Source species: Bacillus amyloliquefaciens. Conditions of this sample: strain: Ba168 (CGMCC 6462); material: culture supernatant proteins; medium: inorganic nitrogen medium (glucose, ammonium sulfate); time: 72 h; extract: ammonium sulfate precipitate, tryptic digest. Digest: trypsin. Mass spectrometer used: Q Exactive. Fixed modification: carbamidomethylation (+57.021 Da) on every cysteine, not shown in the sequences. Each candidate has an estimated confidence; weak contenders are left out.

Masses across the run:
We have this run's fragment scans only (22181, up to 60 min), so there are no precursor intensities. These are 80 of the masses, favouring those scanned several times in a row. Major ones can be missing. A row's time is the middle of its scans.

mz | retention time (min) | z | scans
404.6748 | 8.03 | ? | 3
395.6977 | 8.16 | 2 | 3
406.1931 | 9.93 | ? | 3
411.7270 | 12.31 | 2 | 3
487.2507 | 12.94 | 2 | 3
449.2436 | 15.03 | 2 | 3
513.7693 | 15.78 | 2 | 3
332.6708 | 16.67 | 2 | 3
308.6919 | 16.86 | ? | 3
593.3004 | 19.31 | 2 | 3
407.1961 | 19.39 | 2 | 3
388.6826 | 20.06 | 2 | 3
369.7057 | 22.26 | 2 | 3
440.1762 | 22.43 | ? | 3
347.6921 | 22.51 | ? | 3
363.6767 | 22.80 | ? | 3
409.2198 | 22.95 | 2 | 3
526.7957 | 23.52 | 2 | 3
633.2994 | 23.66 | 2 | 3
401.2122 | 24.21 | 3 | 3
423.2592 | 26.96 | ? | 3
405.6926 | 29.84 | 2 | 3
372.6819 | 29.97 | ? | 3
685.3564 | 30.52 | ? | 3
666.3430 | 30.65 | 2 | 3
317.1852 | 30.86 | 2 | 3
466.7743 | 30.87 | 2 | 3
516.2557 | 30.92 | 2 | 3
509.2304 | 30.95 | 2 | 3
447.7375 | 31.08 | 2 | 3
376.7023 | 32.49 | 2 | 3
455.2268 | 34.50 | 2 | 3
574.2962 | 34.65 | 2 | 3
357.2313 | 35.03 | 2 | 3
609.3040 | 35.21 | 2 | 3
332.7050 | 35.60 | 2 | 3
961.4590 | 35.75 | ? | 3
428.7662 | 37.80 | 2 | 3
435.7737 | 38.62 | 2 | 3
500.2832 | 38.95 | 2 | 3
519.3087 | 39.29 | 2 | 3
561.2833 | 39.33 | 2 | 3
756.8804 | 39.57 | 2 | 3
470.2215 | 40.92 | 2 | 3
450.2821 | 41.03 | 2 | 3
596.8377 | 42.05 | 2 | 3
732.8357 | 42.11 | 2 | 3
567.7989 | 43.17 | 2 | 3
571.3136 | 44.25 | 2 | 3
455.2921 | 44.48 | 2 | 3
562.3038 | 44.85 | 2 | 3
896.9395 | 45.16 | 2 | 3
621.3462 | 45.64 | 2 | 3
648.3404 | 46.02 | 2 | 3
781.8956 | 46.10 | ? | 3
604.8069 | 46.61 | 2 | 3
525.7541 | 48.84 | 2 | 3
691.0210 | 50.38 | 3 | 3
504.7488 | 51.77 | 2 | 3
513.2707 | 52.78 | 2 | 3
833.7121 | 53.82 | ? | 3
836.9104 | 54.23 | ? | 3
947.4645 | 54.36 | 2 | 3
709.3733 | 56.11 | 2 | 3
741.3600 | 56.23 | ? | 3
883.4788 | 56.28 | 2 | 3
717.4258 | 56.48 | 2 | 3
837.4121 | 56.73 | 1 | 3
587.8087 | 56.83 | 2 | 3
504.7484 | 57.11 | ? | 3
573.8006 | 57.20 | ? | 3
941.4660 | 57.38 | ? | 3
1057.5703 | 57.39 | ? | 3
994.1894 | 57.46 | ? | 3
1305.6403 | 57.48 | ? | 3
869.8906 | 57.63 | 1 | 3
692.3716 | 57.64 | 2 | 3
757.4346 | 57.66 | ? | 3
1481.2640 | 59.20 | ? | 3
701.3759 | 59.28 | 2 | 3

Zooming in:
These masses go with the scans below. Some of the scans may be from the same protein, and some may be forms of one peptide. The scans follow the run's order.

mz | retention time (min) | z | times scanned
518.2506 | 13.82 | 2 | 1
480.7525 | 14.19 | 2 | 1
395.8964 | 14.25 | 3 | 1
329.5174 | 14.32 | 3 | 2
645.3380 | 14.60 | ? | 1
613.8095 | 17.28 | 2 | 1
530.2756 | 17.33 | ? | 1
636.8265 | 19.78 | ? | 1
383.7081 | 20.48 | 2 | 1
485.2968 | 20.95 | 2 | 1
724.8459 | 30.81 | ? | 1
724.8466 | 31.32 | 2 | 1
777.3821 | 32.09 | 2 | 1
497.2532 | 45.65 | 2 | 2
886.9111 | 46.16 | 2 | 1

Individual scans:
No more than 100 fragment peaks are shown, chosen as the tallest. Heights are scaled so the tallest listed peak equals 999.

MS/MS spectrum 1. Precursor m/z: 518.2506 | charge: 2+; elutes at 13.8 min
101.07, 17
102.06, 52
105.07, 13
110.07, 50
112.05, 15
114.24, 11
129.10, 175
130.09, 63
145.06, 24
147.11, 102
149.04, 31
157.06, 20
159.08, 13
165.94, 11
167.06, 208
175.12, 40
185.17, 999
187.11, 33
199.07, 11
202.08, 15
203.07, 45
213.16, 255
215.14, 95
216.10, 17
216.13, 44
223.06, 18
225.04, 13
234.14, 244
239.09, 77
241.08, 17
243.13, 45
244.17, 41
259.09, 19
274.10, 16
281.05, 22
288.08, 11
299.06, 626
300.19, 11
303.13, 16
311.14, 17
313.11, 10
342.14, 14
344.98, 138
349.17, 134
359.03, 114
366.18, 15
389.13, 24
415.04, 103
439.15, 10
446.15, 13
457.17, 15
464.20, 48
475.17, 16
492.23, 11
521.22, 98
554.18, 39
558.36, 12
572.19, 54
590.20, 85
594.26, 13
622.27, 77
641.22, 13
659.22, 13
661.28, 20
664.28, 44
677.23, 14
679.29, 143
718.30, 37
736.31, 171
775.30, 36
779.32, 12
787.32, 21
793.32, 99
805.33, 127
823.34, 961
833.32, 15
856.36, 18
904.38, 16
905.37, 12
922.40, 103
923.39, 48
Best hit: LVSGGTGDDSK [99%]
Protein: 1-pyrroline-5-carboxylate dehydrogenase (pruA, A0AAP4DJB9)
Peak assignments:
- 129.10: y1-H2O
- 130.09: y1-NH3
- 145.06: int(SG)
- 147.11: y1
- 159.08: int(GT)
- 185.17: a2
- 187.11: int(VS)
- 202.08: int(SGG)
- 203.07: int(DS)
- 213.16: b2
- 216.10: int(GGT)
- 216.13: y2-H2O
- 234.14: y2
- 274.10: int(TGD)
- 288.08: int(GDD)
- 300.19: b3
- 303.13: int(SGGT)
- 349.17: y3
- 389.13: int(TGDD)
- 464.20: y4
- 521.22: y5
- 622.27: y6
- 661.28: y7-H2O
- 679.29: y7
- 718.30: y8-H2O
- 736.31: y8
- 805.33: y9-H2O
- 823.34: y9

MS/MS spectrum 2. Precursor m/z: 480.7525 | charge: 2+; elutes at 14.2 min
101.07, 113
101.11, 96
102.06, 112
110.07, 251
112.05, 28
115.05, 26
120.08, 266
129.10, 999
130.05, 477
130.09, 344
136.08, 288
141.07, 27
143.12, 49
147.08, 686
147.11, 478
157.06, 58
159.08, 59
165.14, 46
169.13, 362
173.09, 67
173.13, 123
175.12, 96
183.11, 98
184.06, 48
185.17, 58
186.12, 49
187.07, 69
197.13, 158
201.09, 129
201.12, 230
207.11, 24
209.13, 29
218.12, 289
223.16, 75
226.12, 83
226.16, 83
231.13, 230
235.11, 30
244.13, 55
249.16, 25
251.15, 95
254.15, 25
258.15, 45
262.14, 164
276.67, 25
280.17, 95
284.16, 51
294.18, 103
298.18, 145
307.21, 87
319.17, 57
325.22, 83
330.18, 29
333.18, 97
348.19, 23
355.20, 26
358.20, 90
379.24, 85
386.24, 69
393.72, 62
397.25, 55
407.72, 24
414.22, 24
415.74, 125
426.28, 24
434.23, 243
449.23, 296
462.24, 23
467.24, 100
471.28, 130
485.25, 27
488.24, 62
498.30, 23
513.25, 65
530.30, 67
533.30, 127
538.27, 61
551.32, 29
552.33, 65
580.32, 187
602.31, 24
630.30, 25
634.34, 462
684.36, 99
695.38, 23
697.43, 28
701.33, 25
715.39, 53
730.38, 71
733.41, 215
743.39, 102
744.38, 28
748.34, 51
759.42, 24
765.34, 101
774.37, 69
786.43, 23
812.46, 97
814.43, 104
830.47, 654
Best hit: SNKHIYAQ [90%]
Protein: Large ribosomal subunit protein uL18 (rplR, F5HRK0)
Peak assignments:
- 101.07: imm Q
- 101.11: imm K
- 110.07: imm H
- 130.05: y1-NH3
- 136.08: imm Y
- 147.08: y1
- 201.09: y2-NH3
- 218.12: y2
- 330.18: b3
- 348.19: int(IYA)
- 407.72: b7(2+)
- 414.22: int(HIY)
- 449.23: b4-H2O
- 467.24: b4
- 485.25: int(HIYA)
- 552.33: a5
- 580.32: b5
- 715.39: a6
- 743.39: b6
- 759.42: y6
- 786.43: a7
- 814.43: b7

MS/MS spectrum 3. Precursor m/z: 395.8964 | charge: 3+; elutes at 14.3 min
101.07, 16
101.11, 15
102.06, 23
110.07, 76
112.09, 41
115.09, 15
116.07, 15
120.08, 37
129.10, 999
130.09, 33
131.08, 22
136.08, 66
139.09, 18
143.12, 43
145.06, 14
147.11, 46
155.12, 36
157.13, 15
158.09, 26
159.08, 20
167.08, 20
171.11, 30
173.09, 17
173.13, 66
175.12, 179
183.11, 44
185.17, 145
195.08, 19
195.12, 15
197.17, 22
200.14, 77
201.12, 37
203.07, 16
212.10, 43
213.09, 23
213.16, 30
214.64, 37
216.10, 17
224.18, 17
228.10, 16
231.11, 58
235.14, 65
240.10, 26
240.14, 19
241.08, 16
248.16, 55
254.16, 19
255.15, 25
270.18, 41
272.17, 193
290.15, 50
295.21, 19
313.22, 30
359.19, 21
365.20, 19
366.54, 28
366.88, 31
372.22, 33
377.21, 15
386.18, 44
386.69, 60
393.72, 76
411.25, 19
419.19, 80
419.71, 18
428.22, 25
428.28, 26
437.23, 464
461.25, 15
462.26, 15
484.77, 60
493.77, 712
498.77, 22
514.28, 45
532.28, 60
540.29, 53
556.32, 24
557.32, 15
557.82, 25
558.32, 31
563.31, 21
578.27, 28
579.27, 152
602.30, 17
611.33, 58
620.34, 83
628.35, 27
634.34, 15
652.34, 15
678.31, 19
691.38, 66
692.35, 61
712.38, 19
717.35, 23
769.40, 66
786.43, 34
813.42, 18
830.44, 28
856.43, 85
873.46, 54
Best hit: AKLSGTAERPR [99%]
Protein: Large ribosomal subunit protein uL18 (rplR, F5HRK0)
Peak assignments:
- 101.11: imm K
- 102.06: imm E
- 112.09: imm R-NH3
- 131.08: int(GT-CO)
- 145.06: int(SG)
- 158.09: y1-NH3
- 159.08: int(GT)
- 173.09: int(TA)
- 173.13: int(LS-CO)
- 175.12: y1
- 183.11: b2-NH3
- 200.14: b2
- 201.12: int(LS)
- 214.64: y3(2+)
- 254.16: y2-H2O
- 255.15: y2-NH3
- 272.17: y2
- 295.21: b3-H2O
- 313.22: b3
- 359.19: int(LSGT)
- 365.20: y6(2+)
- 372.22: y10(3+)
- 393.72: y7(2+)
- 411.25: y3-NH3
- 428.22: y8-H2O(2+)
- 437.23: y8(2+)
- 484.77: y9-H2O(2+)
- 493.77: y9(2+)
- 540.29: y4-NH3
- 557.32: y4
- 557.82: y10(2+)
- 558.32: b6
- 611.33: y5-NH3
- 628.35: y5
- 712.38: y6-NH3
- 769.40: y7-NH3
- 786.43: y7
- 856.43: y8-NH3
- 873.46: y8

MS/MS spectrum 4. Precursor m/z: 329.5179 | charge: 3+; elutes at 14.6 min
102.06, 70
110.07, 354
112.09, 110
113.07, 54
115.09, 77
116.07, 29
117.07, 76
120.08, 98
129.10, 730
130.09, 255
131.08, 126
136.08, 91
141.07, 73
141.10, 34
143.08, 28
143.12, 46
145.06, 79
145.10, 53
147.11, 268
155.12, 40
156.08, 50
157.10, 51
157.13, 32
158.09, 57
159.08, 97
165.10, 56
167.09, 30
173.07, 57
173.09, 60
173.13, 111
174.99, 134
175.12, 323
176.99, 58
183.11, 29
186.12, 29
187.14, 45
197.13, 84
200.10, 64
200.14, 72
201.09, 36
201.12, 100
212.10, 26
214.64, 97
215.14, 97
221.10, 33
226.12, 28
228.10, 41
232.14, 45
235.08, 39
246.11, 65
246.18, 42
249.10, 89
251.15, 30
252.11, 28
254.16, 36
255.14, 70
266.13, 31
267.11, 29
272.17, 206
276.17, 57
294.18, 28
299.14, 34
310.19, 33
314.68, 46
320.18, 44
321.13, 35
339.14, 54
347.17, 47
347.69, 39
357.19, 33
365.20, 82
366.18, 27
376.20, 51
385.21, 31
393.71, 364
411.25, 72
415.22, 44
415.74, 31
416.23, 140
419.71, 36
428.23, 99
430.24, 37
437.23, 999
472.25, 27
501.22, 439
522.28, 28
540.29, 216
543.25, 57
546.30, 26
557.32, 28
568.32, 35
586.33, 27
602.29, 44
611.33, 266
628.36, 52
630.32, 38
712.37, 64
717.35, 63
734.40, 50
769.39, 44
Compared with scan 3, the neutral mass is about 199.14 Da lighter. Shared peaks include scan 3's y1, y2, y3(2+), y4, y5, y6(2+), y7(2+) and y8(2+).
Best hit: LSGTAERPR [99%]
Protein: Large ribosomal subunit protein uL18 (rplR, F5HRK0)
Peak assignments:
- 102.06: imm E
- 112.09: imm R-NH3
- 158.09: y1-NH3
- 173.13: a2
- 175.12: y1
- 183.11: b2-H2O
- 201.12: b2
- 214.64: y3(2+)
- 228.10: int(SGT-H2O)
- 246.11: int(SGT)
- 254.16: y2-H2O
- 255.14: y2-NH3
- 272.17: y2
- 314.68: y5(2+)
- 357.19: int(AER)
- 365.20: y6(2+)
- 393.71: y7(2+)
- 411.25: y3-NH3
- 428.23: y8-H2O(2+)
- 437.23: y8(2+)
- 540.29: y4-NH3
- 557.32: y4
- 611.33: y5-NH3
- 628.36: y5
- 712.37: y6-NH3
- 769.39: y7-NH3

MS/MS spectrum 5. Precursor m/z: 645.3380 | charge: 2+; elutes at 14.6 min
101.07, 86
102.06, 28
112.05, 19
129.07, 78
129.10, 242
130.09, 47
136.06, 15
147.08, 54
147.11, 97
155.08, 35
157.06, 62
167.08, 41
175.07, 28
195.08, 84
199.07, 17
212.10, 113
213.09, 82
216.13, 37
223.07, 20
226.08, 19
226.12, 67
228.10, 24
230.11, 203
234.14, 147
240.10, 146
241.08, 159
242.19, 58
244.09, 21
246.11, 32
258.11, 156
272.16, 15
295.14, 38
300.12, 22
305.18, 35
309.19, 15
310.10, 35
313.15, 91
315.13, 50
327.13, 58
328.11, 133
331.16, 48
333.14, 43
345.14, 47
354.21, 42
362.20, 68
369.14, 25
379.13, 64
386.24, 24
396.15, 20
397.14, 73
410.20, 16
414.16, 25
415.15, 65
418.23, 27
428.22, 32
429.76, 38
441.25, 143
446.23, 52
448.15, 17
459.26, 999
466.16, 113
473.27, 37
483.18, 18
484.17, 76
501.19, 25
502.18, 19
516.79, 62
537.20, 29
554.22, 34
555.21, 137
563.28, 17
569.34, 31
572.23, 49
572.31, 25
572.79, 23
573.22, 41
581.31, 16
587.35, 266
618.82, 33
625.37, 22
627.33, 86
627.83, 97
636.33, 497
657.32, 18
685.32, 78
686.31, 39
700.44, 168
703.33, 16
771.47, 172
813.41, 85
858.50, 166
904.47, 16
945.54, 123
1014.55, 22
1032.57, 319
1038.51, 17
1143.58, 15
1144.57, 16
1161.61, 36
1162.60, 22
Best hit: QESSSALKPGASK [99%]
Protein: Endoglucanase (egl, A0A1L6CFH7)
Peak assignments:
- 101.07: a1
- 102.06: imm E
- 129.07: int(GA)
- 129.10: y1-H2O
- 130.09: y1-NH3
- 147.08: int(SS-CO)
- 147.11: y1
- 155.08: int(PG)
- 157.06: int(SS-H2O)
- 175.07: int(SS)
- 216.13: y2-H2O
- 226.12: int(PGA)
- 228.10: int(SSA-H2O)
- 230.11: a2
- 234.14: y2
- 240.10: b2-H2O
- 241.08: b2-NH3
- 242.19: int(LK)
- 246.11: int(SSA)
- 258.11: b2
- 272.16: int(SAL)
- 305.18: y3
- 313.15: int(PGAS)
- 327.13: b3-H2O
- 328.11: b3-NH3
- 333.14: int(SSSA)
- 345.14: b3
- 354.21: int(KPGA)
- 362.20: y4
- 386.24: y8(2+)
- 414.16: b4-H2O
- 415.15: b4-NH3
- 429.76: y9(2+)
- 441.25: y5-H2O
- 459.26: y5
- 473.27: y10(2+)
- 501.19: b5-H2O
- 502.18: b5-NH3
- 516.79: y11(2+)
- 563.28: b12-H2O(2+)
- 569.34: y6-H2O
- 572.23: b6-H2O
- 572.79: y12-NH3(2+)
- 573.22: b6-NH3
- 581.31: y12(2+)
- 587.35: y6
- 636.33: precursor-H2O(2+)
- 685.32: b7-H2O
- 700.44: y7
- 771.47: y8
- 813.41: b8-H2O
- 858.50: y9
- 945.54: y10
- 1014.55: y11-H2O
- 1032.57: y11
- 1161.61: y12

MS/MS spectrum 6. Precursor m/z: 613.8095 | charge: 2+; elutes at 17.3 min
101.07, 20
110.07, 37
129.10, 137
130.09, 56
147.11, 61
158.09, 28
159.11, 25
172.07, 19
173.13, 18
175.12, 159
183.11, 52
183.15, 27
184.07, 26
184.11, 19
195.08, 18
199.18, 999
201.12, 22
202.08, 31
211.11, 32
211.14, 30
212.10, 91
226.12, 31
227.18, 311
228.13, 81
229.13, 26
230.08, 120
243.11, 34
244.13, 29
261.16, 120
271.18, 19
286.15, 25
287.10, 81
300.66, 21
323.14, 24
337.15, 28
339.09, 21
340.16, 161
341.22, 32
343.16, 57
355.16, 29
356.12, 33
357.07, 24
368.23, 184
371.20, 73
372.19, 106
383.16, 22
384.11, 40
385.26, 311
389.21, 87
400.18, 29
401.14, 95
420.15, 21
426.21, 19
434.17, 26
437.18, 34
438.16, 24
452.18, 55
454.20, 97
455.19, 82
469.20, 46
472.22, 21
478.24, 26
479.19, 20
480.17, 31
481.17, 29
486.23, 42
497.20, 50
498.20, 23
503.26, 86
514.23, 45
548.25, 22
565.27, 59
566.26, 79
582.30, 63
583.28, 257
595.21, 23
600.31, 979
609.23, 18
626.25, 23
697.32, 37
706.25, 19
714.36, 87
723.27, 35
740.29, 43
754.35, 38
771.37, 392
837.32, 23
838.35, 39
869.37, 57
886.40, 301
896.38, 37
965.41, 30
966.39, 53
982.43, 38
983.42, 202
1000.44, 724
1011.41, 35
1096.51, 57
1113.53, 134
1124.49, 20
Best hit: ILNDGNPNQNK [99%]
Protein: Endoglucanase (egl, A0A1L6CFH7)
Peak assignments:
- 101.07: imm Q
- 129.10: y1-H2O
- 130.09: y1-NH3
- 147.11: y1
- 172.07: int(GN)
- 184.11: int(NP-CO)
- 199.18: a2
- 202.08: int(ND-CO)
- 212.10: int(NP)
- 227.18: b2
- 228.13: int(LN)
- 230.08: int(ND)
- 243.11: int(NQ)
- 244.13: y2-NH3
- 261.16: y2
- 287.10: int(NDG)
- 300.66: y5(2+)
- 340.16: int(PNQ)
- 341.22: b3
- 343.16: int(LND)
- 371.20: y3-H2O
- 372.19: y3-NH3
- 389.21: y3
- 400.18: int(LNDG)
- 401.14: int(NDGN)
- 454.20: int(NPNQ)
- 486.23: y4-NH3
- 503.26: y4
- 583.28: y5-NH3
- 600.31: y5
- 697.32: y6-NH3
- 714.36: y6
- 754.35: y7-NH3
- 771.37: y7
- 869.37: y8-NH3
- 886.40: y8
- 982.43: y9-H2O
- 983.42: y9-NH3
- 1000.44: y9
- 1096.51: y10-NH3
- 1113.53: y10

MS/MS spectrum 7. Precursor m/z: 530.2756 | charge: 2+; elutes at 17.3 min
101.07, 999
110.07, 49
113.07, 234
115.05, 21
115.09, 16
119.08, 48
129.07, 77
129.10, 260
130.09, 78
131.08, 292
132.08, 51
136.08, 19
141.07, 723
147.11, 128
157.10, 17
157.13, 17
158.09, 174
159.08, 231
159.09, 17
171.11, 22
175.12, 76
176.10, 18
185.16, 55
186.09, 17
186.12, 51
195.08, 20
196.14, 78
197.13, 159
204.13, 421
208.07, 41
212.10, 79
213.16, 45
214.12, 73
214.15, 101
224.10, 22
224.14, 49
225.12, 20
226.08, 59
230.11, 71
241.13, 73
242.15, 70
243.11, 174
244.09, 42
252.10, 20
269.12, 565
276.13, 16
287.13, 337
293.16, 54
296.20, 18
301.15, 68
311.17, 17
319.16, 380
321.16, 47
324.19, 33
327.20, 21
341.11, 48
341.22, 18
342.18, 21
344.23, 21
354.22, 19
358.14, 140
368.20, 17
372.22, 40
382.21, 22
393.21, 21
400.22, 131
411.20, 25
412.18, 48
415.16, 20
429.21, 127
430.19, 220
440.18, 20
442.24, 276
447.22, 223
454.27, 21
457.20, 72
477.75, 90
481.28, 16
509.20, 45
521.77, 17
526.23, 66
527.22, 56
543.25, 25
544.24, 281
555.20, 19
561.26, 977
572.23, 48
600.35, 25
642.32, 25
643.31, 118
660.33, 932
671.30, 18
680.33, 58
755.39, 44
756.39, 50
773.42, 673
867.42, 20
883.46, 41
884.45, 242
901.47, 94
Best hit: GTQLVNQDGK [99%]
Protein: Endoglucanase (egl, A0A1L6CFH7)
Peak assignments:
- 101.07: imm Q
- 129.10: y1-H2O
- 130.09: y1-NH3
- 131.08: a2
- 141.07: b2-H2O
- 147.11: y1
- 159.08: b2
- 185.16: int(LV-CO)
- 186.12: y2-H2O
- 204.13: y2
- 212.10: int(TQ-H2O)
- 213.16: int(LV)
- 214.12: int(VN)
- 214.15: int(QL-CO)
- 230.11: int(TQ)
- 242.15: int(QL)
- 243.11: int(NQ)
- 244.09: int(QD)
- 269.12: b3-H2O
- 287.13: b3
- 301.15: y3-H2O
- 319.16: y3
- 327.20: int(LVN)
- 341.22: int(QLV)
- 342.18: int(VNQ)
- 358.14: int(NQD)
- 372.22: a4
- 382.21: b4-H2O
- 400.22: b4
- 415.16: int(NQDG)
- 429.21: y4-H2O
- 430.19: y4-NH3
- 442.24: y8-H2O(2+)
- 447.22: y4
- 481.28: b5-H2O
- 543.25: y5-H2O
- 544.24: y5-NH3
- 561.26: y5
- 642.32: y6-H2O
- 643.31: y6-NH3
- 660.33: y6
- 756.39: y7-NH3
- 773.42: y7
- 883.46: y8-H2O
- 884.45: y8-NH3
- 901.47: y8

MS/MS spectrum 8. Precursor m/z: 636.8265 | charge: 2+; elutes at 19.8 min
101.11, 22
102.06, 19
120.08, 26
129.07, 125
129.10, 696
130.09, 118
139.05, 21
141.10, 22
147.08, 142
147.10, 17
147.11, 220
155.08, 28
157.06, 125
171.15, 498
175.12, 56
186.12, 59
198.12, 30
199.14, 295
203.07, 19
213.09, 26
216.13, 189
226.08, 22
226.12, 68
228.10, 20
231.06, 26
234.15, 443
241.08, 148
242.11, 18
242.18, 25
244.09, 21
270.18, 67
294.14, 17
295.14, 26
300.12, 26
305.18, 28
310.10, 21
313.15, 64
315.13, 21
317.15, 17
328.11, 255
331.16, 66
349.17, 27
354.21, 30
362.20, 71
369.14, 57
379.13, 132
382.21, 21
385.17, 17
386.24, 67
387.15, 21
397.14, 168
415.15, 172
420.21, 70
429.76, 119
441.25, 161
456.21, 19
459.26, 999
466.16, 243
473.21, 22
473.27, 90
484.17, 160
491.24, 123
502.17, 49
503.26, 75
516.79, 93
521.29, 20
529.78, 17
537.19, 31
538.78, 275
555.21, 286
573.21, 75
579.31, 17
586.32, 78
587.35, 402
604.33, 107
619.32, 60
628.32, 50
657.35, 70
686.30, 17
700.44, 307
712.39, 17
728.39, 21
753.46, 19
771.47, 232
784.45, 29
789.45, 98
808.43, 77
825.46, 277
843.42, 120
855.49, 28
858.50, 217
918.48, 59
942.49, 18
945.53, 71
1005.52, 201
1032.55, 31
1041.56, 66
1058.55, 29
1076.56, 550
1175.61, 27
Against scan 5, the neutral mass is about 17.02 Da lighter. Shared peaks include scan 5's y7, y8, y8(2+), y9, y9(2+), y10, y10(2+) and y11(2+). Shifted by that mass: that scan's b2 to 241.08, b3 to 328.11.
Best hit: [Gln->pyro-Glu]-QESSSALKPGASK [99%]
Protein: Endoglucanase (egl, A0A1L6CFH7)
Peak assignments:
- 101.11: imm K
- 102.06: imm E
- 129.07: int(GA)
- 129.10: y1-H2O
- 130.09: y1-NH3
- 147.11: y1
- 155.08: int(PG)
- 213.09: a2
- 216.13: y2-H2O
- 226.12: int(PGA)
- 234.15: y2
- 241.08: b2
- 242.18: int(LK)
- 300.12: a3
- 305.18: y3
- 310.10: b3-H2O
- 313.15: int(PGAS)
- 328.11: b3
- 354.21: int(KPGA)
- 362.20: y4
- 386.24: y8(2+)
- 387.15: a4
- 397.14: b4-H2O
- 415.15: b4
- 429.76: y9(2+)
- 441.25: y5-H2O
- 459.26: y5
- 473.27: y10(2+)
- 484.17: b5-H2O
- 502.17: b5
- 516.79: y11(2+)
- 555.21: b6-H2O
- 573.21: b6
- 587.35: y6
- 686.30: b7
- 700.44: y7
- 753.46: y8-H2O
- 771.47: y8
- 858.50: y9
- 945.53: y10

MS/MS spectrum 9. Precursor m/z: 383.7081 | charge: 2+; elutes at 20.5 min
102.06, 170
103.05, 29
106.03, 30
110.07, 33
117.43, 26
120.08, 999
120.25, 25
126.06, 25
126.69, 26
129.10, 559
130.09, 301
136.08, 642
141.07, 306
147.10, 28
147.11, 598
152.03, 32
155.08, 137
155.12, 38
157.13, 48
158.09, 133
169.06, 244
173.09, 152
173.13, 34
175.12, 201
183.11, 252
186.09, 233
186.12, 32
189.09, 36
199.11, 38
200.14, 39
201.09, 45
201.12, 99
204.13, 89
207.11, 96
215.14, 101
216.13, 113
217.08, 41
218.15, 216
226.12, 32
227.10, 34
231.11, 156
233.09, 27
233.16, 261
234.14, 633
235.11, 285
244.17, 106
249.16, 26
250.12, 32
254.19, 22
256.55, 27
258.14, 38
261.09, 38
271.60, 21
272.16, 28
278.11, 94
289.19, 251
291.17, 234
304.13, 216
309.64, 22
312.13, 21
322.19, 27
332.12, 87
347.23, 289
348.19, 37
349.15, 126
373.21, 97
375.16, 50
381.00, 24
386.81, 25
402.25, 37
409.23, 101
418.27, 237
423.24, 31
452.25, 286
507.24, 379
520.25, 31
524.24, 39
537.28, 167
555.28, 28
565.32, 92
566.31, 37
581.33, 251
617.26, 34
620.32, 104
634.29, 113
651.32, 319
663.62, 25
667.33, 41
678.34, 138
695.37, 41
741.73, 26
Best hit: ANYALSK [95%]
Protein: Endoglucanase (egl, A0A1L6CFH7)
Peak assignments:
- 129.10: y1-H2O
- 130.09: y1-NH3
- 136.08: imm Y
- 147.11: y1
- 158.09: a2
- 169.06: b2-NH3
- 186.09: b2
- 201.12: y4-NH3(2+)
- 216.13: y2-H2O
- 234.14: y2
- 272.16: int(ALS)
- 291.17: y5(2+)
- 332.12: b3-NH3
- 347.23: y3
- 348.19: y6(2+)
- 349.15: b3
- 418.27: y4
- 581.33: y5
- 678.34: y6-NH3
- 695.37: y6

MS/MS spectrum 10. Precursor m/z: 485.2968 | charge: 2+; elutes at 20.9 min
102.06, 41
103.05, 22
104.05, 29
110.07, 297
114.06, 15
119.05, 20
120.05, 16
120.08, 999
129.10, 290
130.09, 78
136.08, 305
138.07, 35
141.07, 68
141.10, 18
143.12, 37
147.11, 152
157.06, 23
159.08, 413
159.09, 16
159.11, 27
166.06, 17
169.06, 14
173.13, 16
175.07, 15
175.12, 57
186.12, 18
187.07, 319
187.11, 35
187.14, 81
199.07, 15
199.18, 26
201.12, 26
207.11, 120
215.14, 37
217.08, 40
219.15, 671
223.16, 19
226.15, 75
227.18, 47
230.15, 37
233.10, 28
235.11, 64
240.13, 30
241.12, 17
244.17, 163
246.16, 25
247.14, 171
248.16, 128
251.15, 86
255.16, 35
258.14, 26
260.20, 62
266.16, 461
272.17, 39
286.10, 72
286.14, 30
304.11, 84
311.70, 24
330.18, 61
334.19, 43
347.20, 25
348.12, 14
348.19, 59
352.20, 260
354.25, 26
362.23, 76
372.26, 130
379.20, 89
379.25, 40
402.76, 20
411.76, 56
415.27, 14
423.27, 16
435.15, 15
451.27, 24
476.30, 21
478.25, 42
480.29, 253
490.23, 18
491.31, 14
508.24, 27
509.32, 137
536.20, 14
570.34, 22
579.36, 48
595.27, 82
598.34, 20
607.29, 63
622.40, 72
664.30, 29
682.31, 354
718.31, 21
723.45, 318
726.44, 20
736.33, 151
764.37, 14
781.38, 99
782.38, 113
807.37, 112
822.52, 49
Best hit: FVTLHKPK [99%]
Protein: Endoglucanase (egl, A0A1L6CFH7)
Peak assignments:
- 110.07: imm H
- 120.08: imm F
- 129.10: y1-H2O
- 130.09: y1-NH3
- 147.11: y1
- 219.15: a2
- 226.15: y2-H2O
- 244.17: y2
- 247.14: b2
- 255.16: y4(2+)
- 311.70: y5(2+)
- 330.18: b3-H2O
- 334.19: int(TLH-H2O)
- 348.19: b3
- 352.20: int(TLH)
- 354.25: y3-H2O
- 362.23: y6(2+)
- 372.26: y3
- 379.25: int(LHK)
- 402.76: y7-H2O(2+)
- 411.76: y7(2+)
- 451.27: int(VTLH)
- 476.30: precursor-H2O(2+)
- 480.29: int(TLHK)
- 491.31: y4-H2O
- 509.32: y4
- 570.34: a5
- 598.34: b5
- 622.40: y5
- 723.45: y6
- 822.52: y7
Probably mixed in: DAVSSEMTK (2+), giving b2 187.07, y2 248.16, b3 286.14, y3 379.20, y4 508.24, y5 595.27, y6 682.31, y7 781.38

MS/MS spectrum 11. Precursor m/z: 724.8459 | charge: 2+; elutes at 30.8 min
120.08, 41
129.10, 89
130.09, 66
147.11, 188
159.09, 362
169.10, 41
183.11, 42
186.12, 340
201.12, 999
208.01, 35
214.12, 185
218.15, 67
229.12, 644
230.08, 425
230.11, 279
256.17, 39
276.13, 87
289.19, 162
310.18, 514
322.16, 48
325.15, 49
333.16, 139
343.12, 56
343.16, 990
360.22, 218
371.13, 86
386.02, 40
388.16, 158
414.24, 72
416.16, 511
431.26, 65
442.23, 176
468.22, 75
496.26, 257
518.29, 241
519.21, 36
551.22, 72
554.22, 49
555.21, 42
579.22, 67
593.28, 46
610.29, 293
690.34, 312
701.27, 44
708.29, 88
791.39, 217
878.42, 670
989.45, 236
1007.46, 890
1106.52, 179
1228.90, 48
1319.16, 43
Best hit: DLNVESTGDSAAAAK [99%]
Protein: Large ribosomal subunit protein uL18 (rplR, F5HRK0)
Peak assignments:
- 129.10: y1-H2O
- 130.09: y1-NH3
- 147.11: y1
- 186.12: int(NV-CO)
- 201.12: a2
- 214.12: int(NV)
- 218.15: y2
- 229.12: b2
- 230.11: int(SAA)
- 289.19: y3
- 325.15: b3-H2O
- 343.16: b3
- 360.22: y4
- 414.24: y5-NH3
- 431.26: y5
- 442.23: b4
- 518.29: y6
- 690.34: y8
- 791.39: y9
- 878.42: y10
- 989.45: y11-H2O
- 1007.46: y11

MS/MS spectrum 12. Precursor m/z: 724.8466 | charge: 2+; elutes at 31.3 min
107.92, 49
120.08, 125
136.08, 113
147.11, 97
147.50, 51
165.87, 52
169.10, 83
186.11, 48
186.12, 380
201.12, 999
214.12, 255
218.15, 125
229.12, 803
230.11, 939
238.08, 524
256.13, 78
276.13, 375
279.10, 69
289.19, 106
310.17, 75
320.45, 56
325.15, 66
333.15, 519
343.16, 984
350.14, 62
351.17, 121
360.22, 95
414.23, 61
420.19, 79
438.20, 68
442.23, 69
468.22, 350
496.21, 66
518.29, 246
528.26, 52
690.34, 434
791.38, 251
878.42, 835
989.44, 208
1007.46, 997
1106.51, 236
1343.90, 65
The same precursor as scan 11. Shared peaks include scan 11's y2, y3, y4, y6, y8, y9, y10 and y11.
Best hit: DLNVESTGDSAAAAK [99%]
Protein: Large ribosomal subunit protein uL18 (rplR, F5HRK0)
Peak assignments:
- 147.11: y1
- 186.12: int(NV-CO)
- 201.12: a2
- 214.12: int(NV)
- 218.15: y2
- 229.12: b2
- 230.11: int(SAA)
- 289.19: y3
- 325.15: b3-H2O
- 343.16: b3
- 360.22: y4
- 414.23: y5-NH3
- 442.23: b4
- 518.29: y6
- 690.34: y8
- 791.38: y9
- 878.42: y10
- 989.44: y11-H2O
- 1007.46: y11

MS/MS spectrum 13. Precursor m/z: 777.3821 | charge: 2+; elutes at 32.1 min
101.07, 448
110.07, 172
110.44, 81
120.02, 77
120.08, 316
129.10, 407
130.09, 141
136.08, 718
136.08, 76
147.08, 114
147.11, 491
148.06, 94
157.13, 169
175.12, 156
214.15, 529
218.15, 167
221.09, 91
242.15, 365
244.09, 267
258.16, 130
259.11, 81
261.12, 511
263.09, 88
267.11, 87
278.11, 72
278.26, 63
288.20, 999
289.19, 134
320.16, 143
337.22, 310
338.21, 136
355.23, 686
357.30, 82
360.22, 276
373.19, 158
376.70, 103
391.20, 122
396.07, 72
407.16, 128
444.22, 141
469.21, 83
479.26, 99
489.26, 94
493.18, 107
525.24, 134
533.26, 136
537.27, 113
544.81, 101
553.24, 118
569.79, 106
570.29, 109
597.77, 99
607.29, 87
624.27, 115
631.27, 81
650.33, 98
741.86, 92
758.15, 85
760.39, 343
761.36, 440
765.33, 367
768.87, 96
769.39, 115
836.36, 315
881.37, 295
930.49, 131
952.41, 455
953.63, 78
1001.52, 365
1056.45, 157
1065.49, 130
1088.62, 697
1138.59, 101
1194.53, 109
Best hit: ASQEHAEQAIEAAAK [99%]
Protein: 1-pyrroline-5-carboxylate dehydrogenase (pruA, A0AAP4DJB9)
Peak assignments:
- 101.07: imm Q
- 110.07: imm H
- 129.10: y1-H2O
- 130.09: y1-NH3
- 147.11: y1
- 218.15: y2
- 289.19: y3
- 360.22: y4
- 489.26: y5
- 525.24: a5
- 533.26: b10(2+)
- 553.24: b5
- 569.79: y11(2+)
- 570.29: y11(2+)+i
- 597.77: b11(2+)
- 624.27: b6
- 741.86: y14(2+)
- 768.87: precursor-NH3(2+)
- 881.37: b8
- 930.49: y9
- 952.41: b9
- 1001.52: y10
- 1065.49: b10
- 1138.59: y11
- 1194.53: b11

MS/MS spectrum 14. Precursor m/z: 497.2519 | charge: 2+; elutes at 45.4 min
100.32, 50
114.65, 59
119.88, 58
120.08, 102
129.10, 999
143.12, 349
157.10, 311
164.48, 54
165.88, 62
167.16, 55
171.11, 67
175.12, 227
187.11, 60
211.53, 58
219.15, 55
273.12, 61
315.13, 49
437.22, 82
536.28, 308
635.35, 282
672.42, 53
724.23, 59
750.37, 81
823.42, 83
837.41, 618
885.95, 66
Best hit: GVSDVVFDR [99%]
Protein: Large ribosomal subunit protein uL18 (rplR, F5HRK0)
Peak assignments:
- 120.08: imm F
- 129.10: a2
- 157.10: b2
- 175.12: y1
- 187.11: int(VS)
- 273.12: y2-NH3
- 437.22: y3
- 536.28: y4
- 635.35: y5
- 750.37: y6
- 837.41: y7

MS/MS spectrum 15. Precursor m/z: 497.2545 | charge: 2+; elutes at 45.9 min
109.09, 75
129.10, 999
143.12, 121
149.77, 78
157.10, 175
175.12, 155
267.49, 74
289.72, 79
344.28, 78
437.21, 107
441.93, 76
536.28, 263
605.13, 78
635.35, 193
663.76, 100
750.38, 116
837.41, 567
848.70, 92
Same precursor as scan 14. The peaks in common include scan 14's b2, y1, y3, y4, y5, y6 and y7.
Best hit: GVSDVVFDR [99%]
Protein: Large ribosomal subunit protein uL18 (rplR, F5HRK0)
Peak assignments:
- 129.10: a2
- 157.10: b2
- 175.12: y1
- 437.21: y3
- 536.28: y4
- 635.35: y5
- 750.38: y6
- 837.41: y7

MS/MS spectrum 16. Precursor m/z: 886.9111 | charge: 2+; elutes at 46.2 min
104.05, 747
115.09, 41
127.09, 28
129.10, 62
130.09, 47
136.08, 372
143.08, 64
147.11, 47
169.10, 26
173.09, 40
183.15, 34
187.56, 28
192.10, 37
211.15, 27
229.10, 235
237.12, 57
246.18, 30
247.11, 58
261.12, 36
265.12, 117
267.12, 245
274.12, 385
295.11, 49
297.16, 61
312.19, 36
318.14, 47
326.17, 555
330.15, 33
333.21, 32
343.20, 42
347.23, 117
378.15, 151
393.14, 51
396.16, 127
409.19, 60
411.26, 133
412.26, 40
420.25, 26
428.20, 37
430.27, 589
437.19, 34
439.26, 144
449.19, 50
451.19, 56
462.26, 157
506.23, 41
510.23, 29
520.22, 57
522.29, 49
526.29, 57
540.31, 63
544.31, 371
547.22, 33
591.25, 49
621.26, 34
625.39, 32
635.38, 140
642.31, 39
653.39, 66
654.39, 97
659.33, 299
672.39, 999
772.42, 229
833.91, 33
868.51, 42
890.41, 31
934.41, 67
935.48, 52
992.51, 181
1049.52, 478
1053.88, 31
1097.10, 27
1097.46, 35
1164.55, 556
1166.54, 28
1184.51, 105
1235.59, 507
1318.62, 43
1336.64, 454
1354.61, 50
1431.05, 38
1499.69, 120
Best hit: AAMYTADGGYIDNPSVK [99%]
Protein: Endoglucanase (egl, A0A1L6CFH7)
Peak assignments:
- 104.05: imm M
- 115.09: a2
- 129.10: y1-H2O
- 130.09: y1-NH3
- 136.08: imm Y
- 143.08: b2
- 147.11: y1
- 173.09: int(TA)
- 237.12: int(YT-CO)
- 246.18: y2
- 247.11: int(YT-H2O)
- 265.12: int(YT)
- 267.12: int(MY-CO)
- 274.12: b3
- 295.11: int(MY)
- 333.21: y3
- 378.15: int(MYT-H2O)
- 393.14: int(DGGY)
- 396.16: int(MYT)
- 409.19: a4
- 412.26: y4-H2O
- 430.27: y4
- 437.19: b4
- 506.23: int(YIDN)
- 520.22: b5-H2O
- 544.31: y5
- 591.25: b6-H2O
- 642.31: y6-NH3
- 659.33: y6
- 772.42: y7
- 935.48: y8
- 992.51: y9
- 1049.52: y10
- 1164.55: y11
- 1235.59: y12
- 1318.62: y13-H2O
- 1336.64: y13
- 1499.69: y14

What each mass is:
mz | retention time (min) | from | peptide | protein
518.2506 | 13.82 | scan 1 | LVSGGTGDDSK | pruA
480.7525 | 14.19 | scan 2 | SNKHIYAQ | rplR
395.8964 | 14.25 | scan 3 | AKLSGTAERPR | rplR
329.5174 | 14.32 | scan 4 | LSGTAERPR | rplR
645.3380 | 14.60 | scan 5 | QESSSALKPGASK | egl
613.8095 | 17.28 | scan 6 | ILNDGNPNQNK | egl
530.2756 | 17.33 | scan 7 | GTQLVNQDGK | egl
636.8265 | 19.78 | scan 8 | [Gln->pyro-Glu]-QESSSALKPGASK | egl
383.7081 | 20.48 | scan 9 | ANYALSK | egl
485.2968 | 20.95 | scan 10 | FVTLHKPK | egl
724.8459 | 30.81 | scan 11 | DLNVESTGDSAAAAK | rplR
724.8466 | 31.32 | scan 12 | DLNVESTGDSAAAAK | rplR
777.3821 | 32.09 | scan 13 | ASQEHAEQAIEAAAK | pruA
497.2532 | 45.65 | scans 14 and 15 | GVSDVVFDR | rplR
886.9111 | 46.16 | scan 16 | AAMYTADGGYIDNPSVK | egl

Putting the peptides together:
- Scans 1 and 13: 2 peptides of 1-pyrroline-5-carboxylate dehydrogenase (pruA, A0AAP4DJB9). These scans cover residues 70-84 and 384-394 of its 515 residues.
- Scans 2, 3, 4, 11, 12, 14 and 15: 5 peptides of Large ribosomal subunit protein uL18 (rplR, F5HRK0). These scans cover residues 20-30, 36-43, 62-76 and 89-97 of its 120 residues.
- Scans 5, 6, 7, 8, 9, 10 and 16: 6 peptides of Endoglucanase (egl, A0A1L6CFH7). These scans cover residues 46-55, 93-109, 132-142, 243-249, 297-309 and 420-427 of its 499 residues.